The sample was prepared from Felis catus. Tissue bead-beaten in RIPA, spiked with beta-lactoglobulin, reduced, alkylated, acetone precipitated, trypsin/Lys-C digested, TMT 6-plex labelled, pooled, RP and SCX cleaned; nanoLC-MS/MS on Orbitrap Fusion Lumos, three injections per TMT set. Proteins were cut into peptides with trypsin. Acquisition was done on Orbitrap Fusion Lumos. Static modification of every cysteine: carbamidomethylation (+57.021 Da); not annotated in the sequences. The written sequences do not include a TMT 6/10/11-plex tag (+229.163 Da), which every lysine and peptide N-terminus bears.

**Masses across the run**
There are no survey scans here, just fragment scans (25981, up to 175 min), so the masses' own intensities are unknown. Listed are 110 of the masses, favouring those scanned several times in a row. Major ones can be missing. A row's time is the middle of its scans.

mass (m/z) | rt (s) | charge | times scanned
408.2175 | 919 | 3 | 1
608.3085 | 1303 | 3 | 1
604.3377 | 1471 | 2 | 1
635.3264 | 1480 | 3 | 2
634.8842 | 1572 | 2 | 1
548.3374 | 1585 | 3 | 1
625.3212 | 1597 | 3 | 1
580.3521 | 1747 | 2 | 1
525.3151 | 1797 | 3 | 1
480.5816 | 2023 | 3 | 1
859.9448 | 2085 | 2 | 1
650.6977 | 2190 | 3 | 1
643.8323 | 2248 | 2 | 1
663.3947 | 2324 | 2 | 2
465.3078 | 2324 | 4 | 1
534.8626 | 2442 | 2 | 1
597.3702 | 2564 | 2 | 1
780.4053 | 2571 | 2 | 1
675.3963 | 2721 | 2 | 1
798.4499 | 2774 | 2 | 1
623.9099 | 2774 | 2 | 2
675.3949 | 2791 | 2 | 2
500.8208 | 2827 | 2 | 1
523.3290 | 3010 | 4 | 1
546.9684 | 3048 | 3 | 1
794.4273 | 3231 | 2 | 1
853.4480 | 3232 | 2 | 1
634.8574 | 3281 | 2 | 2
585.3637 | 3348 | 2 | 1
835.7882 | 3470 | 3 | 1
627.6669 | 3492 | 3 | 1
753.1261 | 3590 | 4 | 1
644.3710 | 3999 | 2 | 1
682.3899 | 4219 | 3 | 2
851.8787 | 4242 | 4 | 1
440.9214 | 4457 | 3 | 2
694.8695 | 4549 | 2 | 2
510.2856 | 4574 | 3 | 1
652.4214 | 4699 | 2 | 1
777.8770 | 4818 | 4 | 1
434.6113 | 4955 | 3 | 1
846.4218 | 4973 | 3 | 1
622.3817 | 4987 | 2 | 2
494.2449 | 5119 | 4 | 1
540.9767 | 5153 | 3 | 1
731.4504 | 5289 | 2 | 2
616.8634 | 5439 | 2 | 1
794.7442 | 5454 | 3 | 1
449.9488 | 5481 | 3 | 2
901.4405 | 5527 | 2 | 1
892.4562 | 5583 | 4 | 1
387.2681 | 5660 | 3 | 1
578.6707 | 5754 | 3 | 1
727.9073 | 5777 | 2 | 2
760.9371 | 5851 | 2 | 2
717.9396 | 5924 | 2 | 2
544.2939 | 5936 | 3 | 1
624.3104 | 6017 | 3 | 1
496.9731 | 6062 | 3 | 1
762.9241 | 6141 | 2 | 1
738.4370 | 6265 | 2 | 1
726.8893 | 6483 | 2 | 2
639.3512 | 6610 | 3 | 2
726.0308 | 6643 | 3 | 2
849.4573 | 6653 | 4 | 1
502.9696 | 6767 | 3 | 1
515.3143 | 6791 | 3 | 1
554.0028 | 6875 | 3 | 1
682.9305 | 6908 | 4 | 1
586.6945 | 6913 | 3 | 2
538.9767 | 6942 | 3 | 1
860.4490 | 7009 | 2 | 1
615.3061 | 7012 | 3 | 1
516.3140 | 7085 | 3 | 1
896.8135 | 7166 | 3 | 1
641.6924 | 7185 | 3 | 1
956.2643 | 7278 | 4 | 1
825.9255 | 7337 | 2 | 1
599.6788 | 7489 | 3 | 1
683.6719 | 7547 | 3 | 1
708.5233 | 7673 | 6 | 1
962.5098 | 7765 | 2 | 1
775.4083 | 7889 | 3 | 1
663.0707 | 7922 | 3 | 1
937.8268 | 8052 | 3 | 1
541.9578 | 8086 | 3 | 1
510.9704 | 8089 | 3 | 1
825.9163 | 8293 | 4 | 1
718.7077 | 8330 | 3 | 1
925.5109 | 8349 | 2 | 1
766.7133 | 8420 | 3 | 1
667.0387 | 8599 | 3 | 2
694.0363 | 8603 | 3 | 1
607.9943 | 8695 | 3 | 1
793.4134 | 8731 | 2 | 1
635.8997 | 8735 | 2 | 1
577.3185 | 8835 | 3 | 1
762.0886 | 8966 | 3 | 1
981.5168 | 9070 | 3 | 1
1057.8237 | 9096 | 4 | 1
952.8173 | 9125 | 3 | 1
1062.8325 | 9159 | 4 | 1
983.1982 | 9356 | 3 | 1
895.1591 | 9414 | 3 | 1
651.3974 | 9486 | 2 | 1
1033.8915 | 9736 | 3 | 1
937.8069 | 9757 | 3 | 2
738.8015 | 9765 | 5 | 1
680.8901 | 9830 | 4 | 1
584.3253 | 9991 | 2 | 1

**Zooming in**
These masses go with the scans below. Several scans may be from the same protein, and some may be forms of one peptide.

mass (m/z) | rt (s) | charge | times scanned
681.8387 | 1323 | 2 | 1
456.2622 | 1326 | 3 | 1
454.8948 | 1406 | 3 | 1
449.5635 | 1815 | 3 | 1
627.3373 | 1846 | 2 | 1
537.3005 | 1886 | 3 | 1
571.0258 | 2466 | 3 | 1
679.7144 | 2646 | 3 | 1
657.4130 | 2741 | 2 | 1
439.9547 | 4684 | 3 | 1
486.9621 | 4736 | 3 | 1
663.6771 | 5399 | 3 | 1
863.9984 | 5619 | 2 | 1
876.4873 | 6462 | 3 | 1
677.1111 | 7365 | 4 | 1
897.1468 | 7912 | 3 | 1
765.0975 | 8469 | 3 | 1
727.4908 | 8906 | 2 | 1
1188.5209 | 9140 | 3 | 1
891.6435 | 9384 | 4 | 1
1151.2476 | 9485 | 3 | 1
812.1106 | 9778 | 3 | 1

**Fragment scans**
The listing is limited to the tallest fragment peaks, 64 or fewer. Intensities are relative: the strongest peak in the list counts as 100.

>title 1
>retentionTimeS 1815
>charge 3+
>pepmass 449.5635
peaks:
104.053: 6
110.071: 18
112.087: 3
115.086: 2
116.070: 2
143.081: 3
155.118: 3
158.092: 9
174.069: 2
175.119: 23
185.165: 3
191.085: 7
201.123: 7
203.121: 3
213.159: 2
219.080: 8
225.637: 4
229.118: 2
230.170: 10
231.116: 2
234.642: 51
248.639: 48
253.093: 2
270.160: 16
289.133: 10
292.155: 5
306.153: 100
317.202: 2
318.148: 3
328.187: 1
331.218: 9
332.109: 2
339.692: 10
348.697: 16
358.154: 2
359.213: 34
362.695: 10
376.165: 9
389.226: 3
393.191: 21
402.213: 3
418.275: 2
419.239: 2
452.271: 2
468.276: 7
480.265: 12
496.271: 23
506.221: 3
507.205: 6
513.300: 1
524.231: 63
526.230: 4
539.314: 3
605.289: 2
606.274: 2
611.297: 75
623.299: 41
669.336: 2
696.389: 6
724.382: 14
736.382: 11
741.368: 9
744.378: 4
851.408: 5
Peptide: EHDLVMSMR
Probability correct: 99%
Alternatives: none close
Protein: Fatty acid synthase (FASN, A0ABI7YDG3)
Marked peaks: 175.119 -> y1; 393.191 -> y3; 524.231 -> y4; 623.299 -> y5; 736.382 -> y6; 851.408 -> y7; 359.213 -> b1; 496.271 -> b2; 248.639 -> b2++; 611.297 -> b3; 306.153 -> b3++; 724.382 -> b4; 362.695 -> b4++; 158.092 -> y1-NH3; 289.133 -> y2-NH3; 376.165 -> y3-NH3; 506.221 -> y4-H2O; 507.205 -> y4-NH3; 605.289 -> y5-H2O; 606.274 -> y5-NH3; 331.218 -> a1; 468.276 -> a2; 696.389 -> a4; 185.165 -> int LV-CO; 191.085 -> int MS-CO; 201.123 -> int DL-CO; 203.121 -> int VM-CO; 213.159 -> int LV; 219.080 -> int MS; 229.118 -> int DL; 231.116 -> int VM; 253.093 -> int HD; 318.148 -> int VMS; 328.187 -> int DLV; 104.053 -> imm. M; 110.071 -> imm. H; 112.087 -> imm. R-NH3; 230.170 -> cleaved tag

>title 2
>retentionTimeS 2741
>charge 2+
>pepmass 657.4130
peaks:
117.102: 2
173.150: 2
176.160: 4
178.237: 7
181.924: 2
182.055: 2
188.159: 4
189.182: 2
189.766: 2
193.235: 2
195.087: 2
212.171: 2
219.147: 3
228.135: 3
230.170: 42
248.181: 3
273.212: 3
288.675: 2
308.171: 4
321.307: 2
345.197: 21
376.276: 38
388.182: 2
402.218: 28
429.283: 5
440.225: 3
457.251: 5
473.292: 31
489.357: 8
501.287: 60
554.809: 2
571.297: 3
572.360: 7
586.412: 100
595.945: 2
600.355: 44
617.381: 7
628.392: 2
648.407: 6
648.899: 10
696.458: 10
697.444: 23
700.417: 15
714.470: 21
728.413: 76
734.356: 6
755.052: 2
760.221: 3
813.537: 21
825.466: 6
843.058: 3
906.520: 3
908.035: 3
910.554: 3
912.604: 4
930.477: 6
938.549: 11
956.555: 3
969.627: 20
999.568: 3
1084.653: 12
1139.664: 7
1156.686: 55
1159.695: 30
Peptide: DGVVQPLK
Probability correct: 99%
Alternatives: none close
Protein: Fatty acid synthase (FASN, A0ABI7YDG3)
Marked peaks: 376.276 -> y1; 489.357 -> y2; 586.412 -> y3; 714.470 -> y4; 813.537 -> y5; 912.604 -> y6; 969.627 -> y7; 345.197 -> b1; 402.218 -> b2; 501.287 -> b3; 600.355 -> b4; 728.413 -> b5; 825.466 -> b6; 938.549 -> b7; 696.458 -> y4-H2O; 697.444 -> y4-NH3; 473.292 -> a3; 572.360 -> a4; 700.417 -> a5; 910.554 -> a7; 648.407 -> precursor-H2O++; 648.899 -> precursor-NH3++; 228.135 -> int VQ; 230.170 -> cleaved tag

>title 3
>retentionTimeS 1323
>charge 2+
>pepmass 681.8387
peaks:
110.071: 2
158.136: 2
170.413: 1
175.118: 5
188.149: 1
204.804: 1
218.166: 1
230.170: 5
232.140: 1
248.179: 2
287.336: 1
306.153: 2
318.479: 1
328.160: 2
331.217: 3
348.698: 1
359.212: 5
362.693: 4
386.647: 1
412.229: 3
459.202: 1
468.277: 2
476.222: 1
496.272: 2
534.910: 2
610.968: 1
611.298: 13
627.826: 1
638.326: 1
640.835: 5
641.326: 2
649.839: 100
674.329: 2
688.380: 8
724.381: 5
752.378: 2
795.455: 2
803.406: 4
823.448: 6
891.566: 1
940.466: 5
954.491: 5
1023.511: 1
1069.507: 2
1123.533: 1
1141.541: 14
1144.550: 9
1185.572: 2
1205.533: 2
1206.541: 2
Compared with scan 1, the neutral mass is about 15.99 Da heavier. Recurring here: that scan's b1, b2, b3, b4, b4++ and y1. Shifted by that mass: scan 1's y6 to 752.378.
Peptide: EHDLVMSM(ox)R
Probability correct: 98%
Alternatives: none close
Protein: Fatty acid synthase (FASN, A0ABI7YDG3)
Marked peaks: 175.118 -> y1; 752.378 -> y6; 359.212 -> b1; 496.272 -> b2; 611.298 -> b3; 724.381 -> b4; 362.693 -> b4++; 823.448 -> b5; 412.229 -> b5++; 954.491 -> b6; 688.380 -> y6-CH4SO; 803.406 -> y7-CH4SO; 940.466 -> y8-CH4SO; 1023.511 -> b7-H2O; 331.217 -> a1; 468.277 -> a2; 795.455 -> a5; 649.839 -> precursor-CH4SO++; 110.071 -> imm. H; 230.170 -> cleaved tag

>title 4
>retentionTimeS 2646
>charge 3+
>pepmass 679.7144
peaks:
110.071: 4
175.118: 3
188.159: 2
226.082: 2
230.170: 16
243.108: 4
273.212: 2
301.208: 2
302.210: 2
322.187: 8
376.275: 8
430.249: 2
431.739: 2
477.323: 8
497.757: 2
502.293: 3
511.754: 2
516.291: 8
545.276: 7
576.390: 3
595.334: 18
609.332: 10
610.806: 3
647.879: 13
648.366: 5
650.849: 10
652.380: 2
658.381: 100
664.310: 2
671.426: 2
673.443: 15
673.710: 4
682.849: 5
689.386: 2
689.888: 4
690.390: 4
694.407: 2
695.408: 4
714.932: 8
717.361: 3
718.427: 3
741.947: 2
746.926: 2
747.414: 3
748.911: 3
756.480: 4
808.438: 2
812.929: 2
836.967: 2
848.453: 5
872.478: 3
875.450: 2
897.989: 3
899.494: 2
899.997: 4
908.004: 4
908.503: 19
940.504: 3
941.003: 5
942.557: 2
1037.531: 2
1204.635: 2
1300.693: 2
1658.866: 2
Peptide: AEDKEWM(ox)PVTK
Probability correct: 99%
Alternatives: none close
Protein: Small ribosomal subunit protein uS5 (RPS2, A0ABI7WAC1)
Marked peaks: 376.275 -> y1; 477.323 -> y2; 576.390 -> y3; 673.443 -> y4; 746.926 -> y8++; 301.208 -> b1; 430.249 -> b2; 545.276 -> b3; 516.291 -> b5++; 609.332 -> b6++; 682.849 -> b7++; 756.480 -> y5-CH4SO; 942.557 -> y6-CH4SO; 714.932 -> y8-CH4SO++; 1300.693 -> b7-CH4SO; 273.212 -> a1; 658.381 -> precursor-CH4SO+++; 673.710 -> precursor-H2O+++; 230.170 -> cleaved tag

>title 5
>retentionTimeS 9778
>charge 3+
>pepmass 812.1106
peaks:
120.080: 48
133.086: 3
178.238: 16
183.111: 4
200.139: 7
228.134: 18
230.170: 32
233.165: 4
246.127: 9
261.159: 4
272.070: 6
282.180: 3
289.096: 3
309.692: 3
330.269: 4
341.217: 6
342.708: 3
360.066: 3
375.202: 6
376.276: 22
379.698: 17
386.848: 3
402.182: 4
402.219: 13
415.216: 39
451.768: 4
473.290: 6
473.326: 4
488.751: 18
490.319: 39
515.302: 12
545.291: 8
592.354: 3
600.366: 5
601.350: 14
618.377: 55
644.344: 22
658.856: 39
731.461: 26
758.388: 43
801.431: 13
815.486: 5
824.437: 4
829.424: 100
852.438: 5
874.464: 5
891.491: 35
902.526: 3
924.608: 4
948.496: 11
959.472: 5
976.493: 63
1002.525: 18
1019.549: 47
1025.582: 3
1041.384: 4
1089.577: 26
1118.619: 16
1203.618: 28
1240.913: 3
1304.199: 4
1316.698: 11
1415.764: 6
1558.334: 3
Peptide: GDLENAFLNLVQCIQNK
Probability correct: 99%
Alternatives: none close
Protein: Annexin (ANXA2, A0ABI8A2I2)
Marked peaks: 376.276 -> y1; 490.319 -> y2; 618.377 -> y3; 309.692 -> y3++; 731.461 -> y4; 891.491 -> y5; 1019.549 -> y6; 1118.619 -> y7; 402.219 -> b2; 515.302 -> b3; 644.344 -> b4; 758.388 -> b5; 829.424 -> b6; 976.493 -> b7; 1089.577 -> b8; 1203.618 -> b9; 1316.698 -> b10; 1415.764 -> b11; 473.290 -> y2-NH3; 600.366 -> y3-H2O; 601.350 -> y3-NH3; 874.464 -> y5-NH3; 1002.525 -> y6-NH3; 959.472 -> b7-NH3; 801.431 -> a6; 948.496 -> a7; 200.139 -> int LN-CO; 228.134 -> int LN; 233.165 -> int FL-CO; 261.159 -> int FL; 289.096 -> int QC; 341.217 -> int LNL; 375.202 -> int FLN; 402.182 -> int QCI; 120.080 -> imm. F; 230.170 -> cleaved tag

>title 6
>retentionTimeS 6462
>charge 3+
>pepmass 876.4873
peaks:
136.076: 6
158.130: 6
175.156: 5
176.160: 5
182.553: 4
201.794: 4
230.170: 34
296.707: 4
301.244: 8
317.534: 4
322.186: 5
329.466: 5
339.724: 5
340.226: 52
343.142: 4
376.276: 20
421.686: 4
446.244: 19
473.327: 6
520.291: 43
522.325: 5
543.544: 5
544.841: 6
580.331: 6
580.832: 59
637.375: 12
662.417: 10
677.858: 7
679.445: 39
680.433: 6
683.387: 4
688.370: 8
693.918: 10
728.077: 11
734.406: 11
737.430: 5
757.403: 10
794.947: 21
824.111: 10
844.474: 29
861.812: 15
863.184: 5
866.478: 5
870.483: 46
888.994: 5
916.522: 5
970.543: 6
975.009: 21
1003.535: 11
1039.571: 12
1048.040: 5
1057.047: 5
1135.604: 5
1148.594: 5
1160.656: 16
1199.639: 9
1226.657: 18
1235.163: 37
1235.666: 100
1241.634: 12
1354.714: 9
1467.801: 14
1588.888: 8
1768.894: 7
Peptide: TDLEKDIISDTSGDFRK
Probability correct: 99%
Alternatives: none close
Protein: Annexin (ANXA2, A0ABI8A2I2)
Marked peaks: 376.276 -> y1; 679.445 -> y3; 340.226 -> y3++; 1039.571 -> y7; 520.291 -> y7++; 1241.634 -> y9; 1354.714 -> y10; 677.858 -> y10++; 1467.801 -> y11; 734.406 -> y11++; 970.543 -> y13++; 728.077 -> y15+++; 446.244 -> b2; 688.370 -> b4; 1160.656 -> b6; 580.832 -> b6++; 637.375 -> b7++; 693.918 -> b8++; 737.430 -> b9++; 1588.888 -> b10; 794.947 -> b10++; 888.994 -> b12++; 975.009 -> b14++; 662.417 -> y3-NH3; 870.483 -> precursor-H2O+++; 230.170 -> cleaved tag

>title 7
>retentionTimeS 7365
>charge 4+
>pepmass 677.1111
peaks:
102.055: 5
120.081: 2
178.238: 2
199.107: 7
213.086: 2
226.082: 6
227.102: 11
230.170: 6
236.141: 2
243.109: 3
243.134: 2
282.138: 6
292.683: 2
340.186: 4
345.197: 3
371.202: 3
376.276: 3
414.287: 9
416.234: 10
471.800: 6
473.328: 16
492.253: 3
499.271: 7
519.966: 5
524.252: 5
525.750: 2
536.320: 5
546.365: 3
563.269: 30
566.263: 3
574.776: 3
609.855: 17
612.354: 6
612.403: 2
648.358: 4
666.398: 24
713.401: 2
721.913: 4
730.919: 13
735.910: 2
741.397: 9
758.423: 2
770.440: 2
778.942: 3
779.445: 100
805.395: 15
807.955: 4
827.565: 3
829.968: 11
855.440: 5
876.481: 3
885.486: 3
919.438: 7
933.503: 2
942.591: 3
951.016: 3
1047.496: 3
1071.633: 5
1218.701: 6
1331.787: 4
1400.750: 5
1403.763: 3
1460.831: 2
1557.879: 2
Peptide: DAM(ox)LENQTPELFEDVVRPK
Probability correct: 99%
Alternatives: none close
Protein: Fatty acid synthase (FASN, A0ABI7YDG3)
Marked peaks: 376.276 -> y1; 473.328 -> y2; 827.565 -> y5; 414.287 -> y5++; 942.591 -> y6; 471.800 -> y6++; 1071.633 -> y7; 536.320 -> y7++; 1218.701 -> y8; 609.855 -> y8++; 1331.787 -> y9; 666.398 -> y9++; 1460.831 -> y10; 730.919 -> y10++; 1557.879 -> y11; 779.445 -> y11++; 519.966 -> y11+++; 829.968 -> y12++; 951.016 -> y14++; 345.197 -> b1; 416.234 -> b2; 563.269 -> b3; 805.395 -> b5; 919.438 -> b6; 1047.496 -> b7; 612.403 -> y3-NH3; 721.913 -> y10-H2O++; 770.440 -> y11-H2O++; 885.486 -> y13-NH3++; 499.271 -> b3-CH4SO; 612.354 -> b4-CH4SO; 741.397 -> b5-CH4SO; 855.440 -> b6-CH4SO; 199.107 -> int TP; 227.102 -> int PE; 243.109 -> int NQ; 243.134 -> int LE; 340.186 -> int PEL; 102.055 -> imm. E; 120.081 -> imm. F; 230.170 -> cleaved tag

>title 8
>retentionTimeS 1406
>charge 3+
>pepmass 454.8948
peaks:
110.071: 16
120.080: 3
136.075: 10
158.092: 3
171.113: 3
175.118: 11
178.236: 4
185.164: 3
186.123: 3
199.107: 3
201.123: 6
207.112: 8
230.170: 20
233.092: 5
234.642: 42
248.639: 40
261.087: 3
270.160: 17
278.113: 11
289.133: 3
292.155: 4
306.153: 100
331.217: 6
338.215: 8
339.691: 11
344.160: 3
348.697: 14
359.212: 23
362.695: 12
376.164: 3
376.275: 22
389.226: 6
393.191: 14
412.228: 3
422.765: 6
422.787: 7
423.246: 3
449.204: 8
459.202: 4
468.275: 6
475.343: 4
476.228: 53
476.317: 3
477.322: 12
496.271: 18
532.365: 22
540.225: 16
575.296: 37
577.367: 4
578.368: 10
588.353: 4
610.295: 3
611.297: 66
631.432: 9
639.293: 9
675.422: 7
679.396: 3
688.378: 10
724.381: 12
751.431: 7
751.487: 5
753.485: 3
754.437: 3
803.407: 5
The same neutral mass as scan 3, in a different charge state. A modification may sit on another residue here, which would move the fragments between the two sites. Shared peaks include that scan's b1, b2, b3, b4, b4++, b5++ and y1.
Peptide: EHDLVM(ox)SMR
Probability correct: 98%
Alternatives: none close
Protein: Fatty acid synthase (FASN, A0ABI7YDG3)
Marked peaks: 175.118 -> y1; 393.191 -> y3; 540.225 -> y4; 639.293 -> y5; 359.212 -> b1; 496.271 -> b2; 248.639 -> b2++; 611.297 -> b3; 306.153 -> b3++; 724.381 -> b4; 362.695 -> b4++; 412.228 -> b5++; 158.092 -> y1-NH3; 289.133 -> y2-NH3; 376.164 -> y3-NH3; 476.228 -> y4-CH4SO; 575.296 -> y5-CH4SO; 688.378 -> y6-CH4SO; 803.407 -> y7-CH4SO; 331.217 -> a1; 468.275 -> a2; 110.071 -> imm. H; 230.170 -> cleaved tag

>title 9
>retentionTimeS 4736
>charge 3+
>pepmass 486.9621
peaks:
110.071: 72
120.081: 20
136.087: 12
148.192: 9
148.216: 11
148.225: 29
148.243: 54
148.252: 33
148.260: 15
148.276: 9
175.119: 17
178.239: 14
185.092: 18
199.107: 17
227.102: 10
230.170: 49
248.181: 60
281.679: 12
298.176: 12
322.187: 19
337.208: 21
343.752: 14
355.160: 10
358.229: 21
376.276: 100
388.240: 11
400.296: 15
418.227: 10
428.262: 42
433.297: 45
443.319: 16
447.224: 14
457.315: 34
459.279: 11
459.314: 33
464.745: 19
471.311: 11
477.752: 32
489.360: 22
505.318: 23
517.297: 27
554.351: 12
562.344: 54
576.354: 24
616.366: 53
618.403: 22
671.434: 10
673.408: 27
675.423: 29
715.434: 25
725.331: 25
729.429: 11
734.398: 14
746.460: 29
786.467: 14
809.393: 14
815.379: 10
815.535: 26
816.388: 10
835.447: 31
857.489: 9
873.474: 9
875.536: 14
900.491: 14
Peptide: TWVVAPAEK
Probability correct: 99%
Alternatives: none close
Protein: Epidermal growth factor receptor pathway substrate 15 (EPS15, A0ABI7YZM7)
Marked peaks: 376.276 -> y1; 505.318 -> y2; 576.354 -> y3; 673.408 -> y4; 337.208 -> y4++; 517.297 -> b2; 616.366 -> b3; 715.434 -> b4; 786.467 -> b5; 230.170 -> cleaved tag

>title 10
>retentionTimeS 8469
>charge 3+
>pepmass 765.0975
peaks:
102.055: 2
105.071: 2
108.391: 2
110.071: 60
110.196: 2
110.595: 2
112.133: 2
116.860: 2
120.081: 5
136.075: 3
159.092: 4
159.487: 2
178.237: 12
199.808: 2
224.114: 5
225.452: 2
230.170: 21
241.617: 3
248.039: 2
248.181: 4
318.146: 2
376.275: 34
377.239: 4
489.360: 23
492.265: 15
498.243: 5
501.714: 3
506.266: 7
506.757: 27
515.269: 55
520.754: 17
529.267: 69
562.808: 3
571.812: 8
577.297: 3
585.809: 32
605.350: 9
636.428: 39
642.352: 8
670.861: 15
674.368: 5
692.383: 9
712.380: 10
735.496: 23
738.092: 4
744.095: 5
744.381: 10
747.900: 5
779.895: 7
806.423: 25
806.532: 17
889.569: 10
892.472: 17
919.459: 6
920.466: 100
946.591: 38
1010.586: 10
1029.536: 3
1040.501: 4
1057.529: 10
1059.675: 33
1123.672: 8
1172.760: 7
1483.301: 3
Peptide: FDLSNNHLLGM(ox)AVFLK
Probability correct: 99%
Alternatives: none close
Protein: Fatty acid synthase (FASN, A0ABI7YDG3)
Marked peaks: 376.275 -> y1; 489.360 -> y2; 636.428 -> y3; 735.496 -> y4; 806.532 -> y5; 1010.586 -> y7; 1123.672 -> y8; 377.239 -> b1; 492.265 -> b2; 605.350 -> b3; 692.383 -> b4; 806.423 -> b5; 920.466 -> b6; 1057.529 -> b7; 529.267 -> b7++; 585.809 -> b8++; 642.352 -> b9++; 670.861 -> b10++; 744.381 -> b11++; 779.895 -> b12++; 889.569 -> y6-CH4SO; 946.591 -> y7-CH4SO; 1059.675 -> y8-CH4SO; 1172.760 -> y9-CH4SO; 674.368 -> b4-H2O; 1040.501 -> b7-NH3; 520.754 -> b7-NH3++; 577.297 -> b8-NH3++; 892.472 -> a6; 1029.536 -> a7; 318.146 -> int LGM(ox); 110.071 -> imm. H; 120.081 -> imm. F; 230.170 -> cleaved tag

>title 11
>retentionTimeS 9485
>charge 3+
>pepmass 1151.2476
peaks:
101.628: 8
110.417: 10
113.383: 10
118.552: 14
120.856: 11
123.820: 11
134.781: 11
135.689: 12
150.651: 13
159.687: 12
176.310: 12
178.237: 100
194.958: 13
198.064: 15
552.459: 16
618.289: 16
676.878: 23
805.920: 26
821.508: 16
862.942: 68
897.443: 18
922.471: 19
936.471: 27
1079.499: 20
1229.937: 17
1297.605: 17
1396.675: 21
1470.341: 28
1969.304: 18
Peptide: SKDVVDYSEENFAIVFAAMGVNMETAR
Probability correct: 90%
Alternatives: none close
Protein: V-type proton ATPase subunit B, brain isoform (PGM1, A0ABI7ZMF7)
Marked peaks: 1079.499 -> y10; 1297.605 -> y12; 1396.675 -> y13; 676.878 -> b8++; 805.920 -> b10++; 862.942 -> b11++; 936.471 -> b12++

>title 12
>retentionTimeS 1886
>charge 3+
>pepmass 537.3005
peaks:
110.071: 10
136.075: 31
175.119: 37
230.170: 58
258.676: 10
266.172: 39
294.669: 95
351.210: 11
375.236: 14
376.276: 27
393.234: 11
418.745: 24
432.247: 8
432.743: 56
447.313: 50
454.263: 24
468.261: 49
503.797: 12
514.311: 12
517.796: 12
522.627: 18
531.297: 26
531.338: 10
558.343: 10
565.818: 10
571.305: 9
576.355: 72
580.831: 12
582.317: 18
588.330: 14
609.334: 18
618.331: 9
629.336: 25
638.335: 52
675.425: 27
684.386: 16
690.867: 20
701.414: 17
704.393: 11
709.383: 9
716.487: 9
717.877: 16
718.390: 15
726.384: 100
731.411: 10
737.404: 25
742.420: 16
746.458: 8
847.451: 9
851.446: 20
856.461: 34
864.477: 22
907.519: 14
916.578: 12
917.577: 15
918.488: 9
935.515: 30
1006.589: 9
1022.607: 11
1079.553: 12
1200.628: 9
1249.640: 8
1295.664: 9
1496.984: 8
Peptide: YSGTVNLDRVTR
Probability correct: 99%
Alternatives: none close
Protein: Fatty acid synthase (FASN, A0ABI7YDG3)
Marked peaks: 175.119 -> y1; 375.236 -> y3; 531.338 -> y4; 266.172 -> y4++; 565.818 -> y10++; 609.334 -> y11++; 393.234 -> b1; 638.335 -> b4; 737.404 -> b5; 851.446 -> b6; 1079.553 -> b8; 618.331 -> b9++; 718.390 -> b11++; 514.311 -> y4-NH3; 629.336 -> y5-NH3; 742.420 -> y6-NH3; 856.461 -> y7-NH3; 1200.628 -> y11-NH3; 709.383 -> b11-H2O++; 531.297 -> precursor-H2O+++; 136.075 -> imm. Y; 230.170 -> cleaved tag
Probably co-isolated: RSDLYAVEAK, charge 3, m/z 537.32; its peaks: 376.276 -> y1; 447.313 -> y2; 576.355 -> y3; 588.330 -> b3; 675.425 -> y4; 701.414 -> b4; 746.458 -> y5; 864.477 -> b5; 935.515 -> b6; 1022.607 -> y7

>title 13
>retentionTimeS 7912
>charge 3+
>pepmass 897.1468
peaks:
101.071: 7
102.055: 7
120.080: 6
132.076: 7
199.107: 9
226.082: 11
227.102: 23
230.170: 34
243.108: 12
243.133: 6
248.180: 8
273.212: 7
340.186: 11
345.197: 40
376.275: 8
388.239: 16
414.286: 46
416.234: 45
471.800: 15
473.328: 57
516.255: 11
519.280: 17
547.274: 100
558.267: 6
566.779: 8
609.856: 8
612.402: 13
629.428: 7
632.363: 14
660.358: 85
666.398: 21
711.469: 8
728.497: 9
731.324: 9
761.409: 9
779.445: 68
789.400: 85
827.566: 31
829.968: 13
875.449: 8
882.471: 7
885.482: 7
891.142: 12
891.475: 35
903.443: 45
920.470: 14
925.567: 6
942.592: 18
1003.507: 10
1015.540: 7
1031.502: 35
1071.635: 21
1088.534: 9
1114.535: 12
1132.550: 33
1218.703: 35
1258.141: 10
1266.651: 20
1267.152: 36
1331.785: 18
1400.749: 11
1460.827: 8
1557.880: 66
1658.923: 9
Compared with scan 7, this peptide measures about 16.00 Da lighter. Shared peaks include scan 7's y8, y8++, y9, y9++, y10, y11, y11++ and y12++. Moved by the same mass: scan 7's b3 to 547.274, b5 to 789.400, b6 to 903.443, b7 to 1031.502.
Peptide: DAMLENQTPELFEDVVRPK
Probability correct: 99%
Alternatives: none close
Protein: Fatty acid synthase (FASN, A0ABI7YDG3)
Marked peaks: 376.275 -> y1; 473.328 -> y2; 629.428 -> y3; 728.497 -> y4; 827.566 -> y5; 414.286 -> y5++; 942.592 -> y6; 471.800 -> y6++; 1071.635 -> y7; 1218.703 -> y8; 609.856 -> y8++; 1331.785 -> y9; 666.398 -> y9++; 1460.827 -> y10; 1557.880 -> y11; 779.445 -> y11++; 1658.923 -> y12; 829.968 -> y12++; 1015.540 -> y15++; 345.197 -> b1; 416.234 -> b2; 547.274 -> b3; 660.358 -> b4; 789.400 -> b5; 903.443 -> b6; 1031.502 -> b7; 1132.550 -> b8; 612.402 -> y3-NH3; 711.469 -> y4-NH3; 925.567 -> y6-NH3; 885.482 -> y13-NH3++; 1114.535 -> b8-H2O; 388.239 -> a2; 519.280 -> a3; 632.363 -> a4; 761.409 -> a5; 875.449 -> a6; 1003.507 -> a7; 891.142 -> precursor-H2O+++; 891.475 -> precursor-NH3+++; 199.107 -> int TP; 227.102 -> int PE; 243.108 -> int NQ; 243.133 -> int LE; 340.186 -> int PEL; 731.324 -> int PELFED; 101.071 -> imm. Q; 102.055 -> imm. E; 120.080 -> imm. F; 230.170 -> cleaved tag

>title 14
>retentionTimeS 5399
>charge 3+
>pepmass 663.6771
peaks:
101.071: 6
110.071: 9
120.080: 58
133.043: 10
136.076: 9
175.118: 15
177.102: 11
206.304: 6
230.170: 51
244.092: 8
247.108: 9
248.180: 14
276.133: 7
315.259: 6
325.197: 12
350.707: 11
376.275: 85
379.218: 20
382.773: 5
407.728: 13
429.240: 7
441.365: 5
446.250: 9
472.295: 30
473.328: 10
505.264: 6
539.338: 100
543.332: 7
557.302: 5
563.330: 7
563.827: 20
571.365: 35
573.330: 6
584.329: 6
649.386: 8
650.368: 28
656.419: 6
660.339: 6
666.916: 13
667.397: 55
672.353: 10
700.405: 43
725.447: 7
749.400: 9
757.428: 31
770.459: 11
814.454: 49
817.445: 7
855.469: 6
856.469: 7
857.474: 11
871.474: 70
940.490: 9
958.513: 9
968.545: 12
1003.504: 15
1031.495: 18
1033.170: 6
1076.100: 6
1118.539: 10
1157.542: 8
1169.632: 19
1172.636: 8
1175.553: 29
Peptide: LEVEGGGCSGFQYK
Probability correct: 99%
Alternatives: none close
Protein: FeS cluster biogenesis domain-containing protein (C11orf97, A0ABI7YHM3)
Marked peaks: 376.275 -> y1; 539.338 -> y2; 667.397 -> y3; 958.513 -> y6; 472.295 -> b2; 571.365 -> b3; 700.405 -> b4; 757.428 -> b5; 814.454 -> b6; 871.474 -> b7; 1031.495 -> b8; 1118.539 -> b9; 1175.553 -> b10; 649.386 -> y3-H2O; 650.368 -> y3-NH3; 1157.542 -> b10-H2O; 315.259 -> a1; 1003.504 -> a8; 244.092 -> int EGG; 276.133 -> int FQ; 101.071 -> imm. Q; 120.080 -> imm. F; 133.043 -> imm. C(cam); 136.076 -> imm. Y; 230.170 -> cleaved tag

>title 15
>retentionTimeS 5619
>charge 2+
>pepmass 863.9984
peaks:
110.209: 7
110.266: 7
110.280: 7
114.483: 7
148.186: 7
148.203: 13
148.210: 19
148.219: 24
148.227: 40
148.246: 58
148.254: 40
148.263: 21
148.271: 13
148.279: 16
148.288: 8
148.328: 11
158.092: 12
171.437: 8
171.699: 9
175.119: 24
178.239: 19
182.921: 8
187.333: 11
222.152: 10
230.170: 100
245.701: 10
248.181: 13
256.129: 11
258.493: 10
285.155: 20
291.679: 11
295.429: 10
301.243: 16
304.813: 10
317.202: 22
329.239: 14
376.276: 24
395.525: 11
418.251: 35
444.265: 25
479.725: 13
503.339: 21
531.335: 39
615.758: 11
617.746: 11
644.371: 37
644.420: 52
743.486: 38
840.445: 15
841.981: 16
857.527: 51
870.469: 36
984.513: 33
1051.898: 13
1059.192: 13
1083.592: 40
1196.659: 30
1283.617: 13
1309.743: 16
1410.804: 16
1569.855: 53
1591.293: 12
Peptide: STLLVNPEGPTLTR
Probability correct: 99%
Alternatives: none close
Protein: Fatty acid synthase (FASN, A0ABI7YDG3)
Marked peaks: 175.119 -> y1; 644.371 -> y6; 870.469 -> y8; 984.513 -> y9; 1083.592 -> y10; 1196.659 -> y11; 1309.743 -> y12; 1410.804 -> y13; 317.202 -> b1; 418.251 -> b2; 531.335 -> b3; 644.420 -> b4; 743.486 -> b5; 857.527 -> b6; 158.092 -> y1-NH3; 503.339 -> a3; 256.129 -> int GPT; 230.170 -> cleaved tag

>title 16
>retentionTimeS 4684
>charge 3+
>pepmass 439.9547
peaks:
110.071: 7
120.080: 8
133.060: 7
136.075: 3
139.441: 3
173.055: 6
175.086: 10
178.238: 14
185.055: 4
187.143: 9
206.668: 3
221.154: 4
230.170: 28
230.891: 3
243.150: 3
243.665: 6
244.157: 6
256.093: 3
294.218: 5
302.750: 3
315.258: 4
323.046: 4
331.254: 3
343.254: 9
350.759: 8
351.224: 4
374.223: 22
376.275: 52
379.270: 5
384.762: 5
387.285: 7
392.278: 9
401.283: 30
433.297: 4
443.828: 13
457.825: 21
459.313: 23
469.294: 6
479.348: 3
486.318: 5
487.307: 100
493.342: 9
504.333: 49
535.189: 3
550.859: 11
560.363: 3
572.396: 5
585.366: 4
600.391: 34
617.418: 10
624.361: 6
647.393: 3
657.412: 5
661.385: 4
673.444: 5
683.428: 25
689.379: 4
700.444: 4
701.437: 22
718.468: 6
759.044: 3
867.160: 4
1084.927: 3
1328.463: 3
Peptide: GSLITLQK
Probability correct: 99%
Alternatives: none close
Protein: Aspartate beta-hydroxylase (ASPH, A0ABI7WJA8)
Marked peaks: 376.275 -> y1; 504.333 -> y2; 617.418 -> y3; 718.468 -> y4; 374.223 -> b2; 487.307 -> b3; 600.391 -> b4; 701.437 -> b5; 244.157 -> y2-NH3++; 351.224 -> y4-NH3++; 469.294 -> b3-H2O; 683.428 -> b5-H2O; 459.313 -> a3; 572.396 -> a4; 673.444 -> a5; 230.170 -> cleaved tag

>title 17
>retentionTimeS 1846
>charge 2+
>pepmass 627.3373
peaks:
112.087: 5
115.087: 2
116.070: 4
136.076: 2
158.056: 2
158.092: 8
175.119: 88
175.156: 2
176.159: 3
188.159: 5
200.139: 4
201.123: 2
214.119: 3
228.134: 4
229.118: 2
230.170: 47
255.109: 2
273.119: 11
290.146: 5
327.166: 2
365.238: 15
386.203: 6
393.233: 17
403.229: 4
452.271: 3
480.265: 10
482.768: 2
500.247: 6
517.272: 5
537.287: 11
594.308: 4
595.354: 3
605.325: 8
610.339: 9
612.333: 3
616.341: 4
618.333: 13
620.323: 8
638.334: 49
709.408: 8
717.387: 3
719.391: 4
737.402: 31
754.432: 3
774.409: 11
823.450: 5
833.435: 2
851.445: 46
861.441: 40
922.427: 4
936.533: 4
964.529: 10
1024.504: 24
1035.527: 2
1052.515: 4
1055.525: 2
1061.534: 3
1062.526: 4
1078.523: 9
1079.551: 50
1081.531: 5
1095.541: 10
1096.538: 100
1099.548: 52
Relative to scan 12, this peptide measures about 356.22 Da lighter. The peaks in common include scan 12's b1, b4, b5, b6, b8 and y1.
Peptide: YSGTVNLDR
Probability correct: 99%
Alternatives: none close
Protein: Fatty acid synthase (FASN, A0ABI7YDG3)
Marked peaks: 175.119 -> y1; 290.146 -> y2; 403.229 -> y3; 517.272 -> y4; 616.341 -> y5; 717.387 -> y6; 774.409 -> y7; 861.441 -> y8; 393.233 -> b1; 480.265 -> b2; 537.287 -> b3; 638.334 -> b4; 737.402 -> b5; 851.445 -> b6; 964.529 -> b7; 1079.551 -> b8; 158.092 -> y1-NH3; 273.119 -> y2-NH3; 386.203 -> y3-NH3; 500.247 -> y4-NH3; 620.323 -> b4-H2O; 719.391 -> b5-H2O; 833.435 -> b6-H2O; 1062.526 -> b8-NH3; 365.238 -> a1; 452.271 -> a2; 610.339 -> a4; 709.408 -> a5; 823.450 -> a6; 936.533 -> a7; 618.333 -> precursor-H2O++; 200.139 -> int NL-CO; 201.123 -> int TV; 214.119 -> int VN; 228.134 -> int NL; 229.118 -> int LD; 112.087 -> imm. R-NH3; 136.076 -> imm. Y; 230.170 -> cleaved tag

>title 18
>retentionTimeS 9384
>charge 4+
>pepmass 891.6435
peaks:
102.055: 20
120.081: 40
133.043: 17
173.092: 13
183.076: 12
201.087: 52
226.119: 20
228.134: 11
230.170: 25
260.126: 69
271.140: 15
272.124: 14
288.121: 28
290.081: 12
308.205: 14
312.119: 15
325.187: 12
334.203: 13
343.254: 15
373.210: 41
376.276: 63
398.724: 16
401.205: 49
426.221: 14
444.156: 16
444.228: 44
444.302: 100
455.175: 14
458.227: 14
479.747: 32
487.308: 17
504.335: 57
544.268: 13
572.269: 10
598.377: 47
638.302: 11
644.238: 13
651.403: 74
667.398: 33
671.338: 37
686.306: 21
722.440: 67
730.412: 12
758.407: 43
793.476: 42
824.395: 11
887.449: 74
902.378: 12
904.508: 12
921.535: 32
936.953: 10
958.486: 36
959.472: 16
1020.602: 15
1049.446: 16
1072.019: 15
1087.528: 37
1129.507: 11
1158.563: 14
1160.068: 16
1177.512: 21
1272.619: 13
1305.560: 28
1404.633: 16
Peptide: LTPGCEAEAEAEAM(ox)CFFVQQFTDMEHNR
Probability correct: 99%
Alternatives: none close
Protein: Fatty acid synthase (FASN, A0ABI7YDG3)
Marked peaks: 426.221 -> y3; 686.306 -> y5; 902.378 -> y7; 1049.446 -> y8; 1177.512 -> y9; 1305.560 -> y10; 1404.633 -> y11; 343.254 -> b1; 444.302 -> b2; 598.377 -> b4; 758.407 -> b5; 887.449 -> b6; 958.486 -> b7; 1087.528 -> b8; 1158.563 -> b9; 730.412 -> a5; 272.124 -> int AEA; 444.156 -> int PGCE; 455.175 -> int CFF; 644.238 -> int PGCEAE; 102.055 -> imm. E; 120.081 -> imm. F; 133.043 -> imm. C(cam); 230.170 -> cleaved tag

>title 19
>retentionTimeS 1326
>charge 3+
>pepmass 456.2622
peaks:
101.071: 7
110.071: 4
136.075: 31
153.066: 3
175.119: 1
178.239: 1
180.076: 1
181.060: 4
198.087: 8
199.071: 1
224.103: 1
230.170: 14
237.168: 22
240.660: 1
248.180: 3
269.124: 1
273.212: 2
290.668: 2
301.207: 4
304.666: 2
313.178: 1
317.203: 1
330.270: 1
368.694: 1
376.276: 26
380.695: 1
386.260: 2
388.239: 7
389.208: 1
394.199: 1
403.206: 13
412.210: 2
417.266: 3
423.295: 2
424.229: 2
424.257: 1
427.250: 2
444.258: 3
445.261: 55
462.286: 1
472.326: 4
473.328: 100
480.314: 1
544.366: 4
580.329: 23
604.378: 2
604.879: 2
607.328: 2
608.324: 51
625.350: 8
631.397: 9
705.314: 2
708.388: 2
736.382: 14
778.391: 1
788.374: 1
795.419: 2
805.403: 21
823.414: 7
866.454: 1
Peptide: ASGYQSAPK
Probability correct: 99%
Alternatives: none close
Protein: PWWP domain-containing protein (HDGF, A0ABI7X3L9)
Marked peaks: 376.276 -> y1; 473.328 -> y2; 237.168 -> y2++; 544.366 -> y3; 631.397 -> y4; 301.207 -> b1; 388.239 -> b2; 445.261 -> b3; 608.324 -> b4; 736.382 -> b5; 823.414 -> b6; 427.250 -> b3-H2O; 805.403 -> b6-H2O; 273.212 -> a1; 417.266 -> a3; 580.329 -> a4; 708.388 -> a5; 795.419 -> a6; 101.071 -> imm. Q; 136.075 -> imm. Y; 230.170 -> cleaved tag

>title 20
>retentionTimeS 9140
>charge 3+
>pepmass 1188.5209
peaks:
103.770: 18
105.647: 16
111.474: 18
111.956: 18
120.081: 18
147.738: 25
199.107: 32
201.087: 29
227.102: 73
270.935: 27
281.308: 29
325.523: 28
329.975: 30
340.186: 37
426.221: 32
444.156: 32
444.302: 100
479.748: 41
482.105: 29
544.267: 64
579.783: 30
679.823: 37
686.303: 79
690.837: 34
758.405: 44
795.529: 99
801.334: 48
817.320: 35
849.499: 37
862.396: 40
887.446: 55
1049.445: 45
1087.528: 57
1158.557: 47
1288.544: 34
Same neutral mass as scan 18, at another charge, but 4 min earlier. Shared peaks include scan 18's b2, b5, b6, b8, b9, y3, y5 and y8.
Peptide: LTPGCEAEAEAEAM(ox)CFFVQQFTDMEHNR
Probability correct: 90%
Alternatives: none close
Protein: Fatty acid synthase (FASN, A0ABI7YDG3)
Marked peaks: 426.221 -> y3; 686.303 -> y5; 801.334 -> y6; 1049.445 -> y8; 444.302 -> b2; 758.405 -> b5; 887.446 -> b6; 1087.528 -> b8; 1158.557 -> b9; 1288.544 -> y10-NH3; 444.156 -> int PGCE; 120.081 -> imm. F

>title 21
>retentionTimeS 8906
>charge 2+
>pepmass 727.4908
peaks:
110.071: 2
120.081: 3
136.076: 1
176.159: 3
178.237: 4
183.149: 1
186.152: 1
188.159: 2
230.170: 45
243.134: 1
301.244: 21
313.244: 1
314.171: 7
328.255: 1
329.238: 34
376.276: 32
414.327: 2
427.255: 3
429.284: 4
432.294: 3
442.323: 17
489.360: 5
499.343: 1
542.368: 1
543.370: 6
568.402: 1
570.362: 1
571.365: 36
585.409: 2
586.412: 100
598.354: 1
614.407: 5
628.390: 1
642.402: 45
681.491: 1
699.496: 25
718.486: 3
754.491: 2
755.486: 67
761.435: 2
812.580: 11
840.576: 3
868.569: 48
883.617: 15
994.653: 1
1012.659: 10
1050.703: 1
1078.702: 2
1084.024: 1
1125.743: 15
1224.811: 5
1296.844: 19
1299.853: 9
Peptide: VLEALLPLK
Probability correct: 99%
Alternatives: none close
Protein: Fatty acid synthase (FASN, A0ABI7YDG3)
Marked peaks: 376.276 -> y1; 489.360 -> y2; 586.412 -> y3; 699.496 -> y4; 812.580 -> y5; 883.617 -> y6; 1012.659 -> y7; 1125.743 -> y8; 329.238 -> b1; 442.323 -> b2; 571.365 -> b3; 642.402 -> b4; 755.486 -> b5; 868.569 -> b6; 1078.702 -> b8; 568.402 -> y3-H2O; 994.653 -> y7-H2O; 301.244 -> a1; 414.327 -> a2; 543.370 -> a3; 614.407 -> a4; 840.576 -> a6; 718.486 -> precursor-H2O++; 243.134 -> int LE; 314.171 -> int LEA; 427.255 -> int LEAL; 230.170 -> cleaved tag

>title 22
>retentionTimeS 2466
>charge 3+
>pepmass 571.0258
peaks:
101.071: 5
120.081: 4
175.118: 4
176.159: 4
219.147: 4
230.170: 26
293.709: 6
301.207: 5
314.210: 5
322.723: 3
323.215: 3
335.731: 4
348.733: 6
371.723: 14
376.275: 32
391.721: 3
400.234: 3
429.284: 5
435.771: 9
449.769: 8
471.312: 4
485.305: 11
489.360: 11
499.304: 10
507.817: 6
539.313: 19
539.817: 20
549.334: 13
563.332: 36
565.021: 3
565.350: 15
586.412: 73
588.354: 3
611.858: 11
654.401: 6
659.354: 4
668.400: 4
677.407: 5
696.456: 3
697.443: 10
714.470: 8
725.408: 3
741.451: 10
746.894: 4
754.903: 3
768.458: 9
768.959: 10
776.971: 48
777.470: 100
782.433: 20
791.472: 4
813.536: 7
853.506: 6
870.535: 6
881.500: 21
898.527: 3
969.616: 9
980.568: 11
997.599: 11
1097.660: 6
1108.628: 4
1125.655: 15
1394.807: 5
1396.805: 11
Relative to scan 2, this peptide measures about 397.24 Da heavier. The peaks in common include that scan's y1, y2, y3, y4 and y5. Moved by the same mass: scan 2's b3 to 898.527 (b7 here), b4 to 997.599 (b8 here), b5 to 1125.655 (b9 here).
Peptide: AGIRDGVVQPLK
Probability correct: 99%
Alternatives: none close
Protein: Fatty acid synthase (FASN, A0ABI7YDG3)
Marked peaks: 376.275 -> y1; 489.360 -> y2; 586.412 -> y3; 293.709 -> y3++; 714.470 -> y4; 813.536 -> y5; 301.207 -> b1; 471.312 -> b3; 314.210 -> b4++; 371.723 -> b5++; 400.234 -> b6++; 898.527 -> b7; 449.769 -> b7++; 997.599 -> b8; 499.304 -> b8++; 1125.655 -> b9; 563.332 -> b9++; 611.858 -> b10++; 668.400 -> b11++; 696.456 -> y4-H2O; 697.443 -> y4-NH3; 725.408 -> b5-NH3; 782.433 -> b6-NH3; 391.721 -> b6-NH3++; 881.500 -> b7-NH3; 980.568 -> b8-NH3; 1108.628 -> b9-NH3; 870.535 -> a7; 1097.660 -> a9; 565.021 -> precursor-H2O+++; 565.350 -> precursor-NH3+++; 101.071 -> imm. Q; 230.170 -> cleaved tag

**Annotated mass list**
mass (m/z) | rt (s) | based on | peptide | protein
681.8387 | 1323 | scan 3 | EHDLVMSM(ox)R | FASN
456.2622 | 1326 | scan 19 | ASGYQSAPK | HDGF
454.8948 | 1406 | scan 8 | EHDLVM(ox)SMR | FASN
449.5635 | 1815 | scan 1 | EHDLVMSMR | FASN
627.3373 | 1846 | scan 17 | YSGTVNLDR | FASN
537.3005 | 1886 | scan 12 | YSGTVNLDRVTR | FASN
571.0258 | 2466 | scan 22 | AGIRDGVVQPLK | FASN
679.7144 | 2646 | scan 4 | AEDKEWM(ox)PVTK | RPS2
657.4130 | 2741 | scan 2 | DGVVQPLK | FASN
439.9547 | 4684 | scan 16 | GSLITLQK | ASPH
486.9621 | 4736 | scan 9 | TWVVAPAEK | EPS15
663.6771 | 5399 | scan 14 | LEVEGGGCSGFQYK | C11orf97
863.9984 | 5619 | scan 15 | STLLVNPEGPTLTR | FASN
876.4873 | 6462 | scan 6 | TDLEKDIISDTSGDFRK | ANXA2
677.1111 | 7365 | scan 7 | DAM(ox)LENQTPELFEDVVRPK | FASN
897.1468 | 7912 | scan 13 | DAMLENQTPELFEDVVRPK | FASN
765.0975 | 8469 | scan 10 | FDLSNNHLLGM(ox)AVFLK | FASN
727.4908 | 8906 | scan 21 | VLEALLPLK | FASN
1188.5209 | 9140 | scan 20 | LTPGCEAEAEAEAM(ox)CFFVQQFTDMEHNR | FASN
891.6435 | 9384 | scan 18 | LTPGCEAEAEAEAM(ox)CFFVQQFTDMEHNR | FASN
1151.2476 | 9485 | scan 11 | SKDVVDYSEENFAIVFAAMGVNMETAR | PGM1
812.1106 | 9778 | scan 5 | GDLENAFLNLVQCIQNK | ANXA2

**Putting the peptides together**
- Scans 1, 2, 3, 7, 8, 10, 12, 13, 15, 17, 18, 20, 21 and 22: 10 peptides of Fatty acid synthase (FASN, A0ABI7YDG3). These scans cover residues 1927-1942, 1971-1982, 2132-2162, 2325-2333, 2376-2389 and 2512-2548 of its 2668 residues.
- Scans 5 and 6: 2 peptides of Annexin (ANXA2, A0ABI8A2I2). These scans cover residues 181-197 and 278-294 of its 367 residues.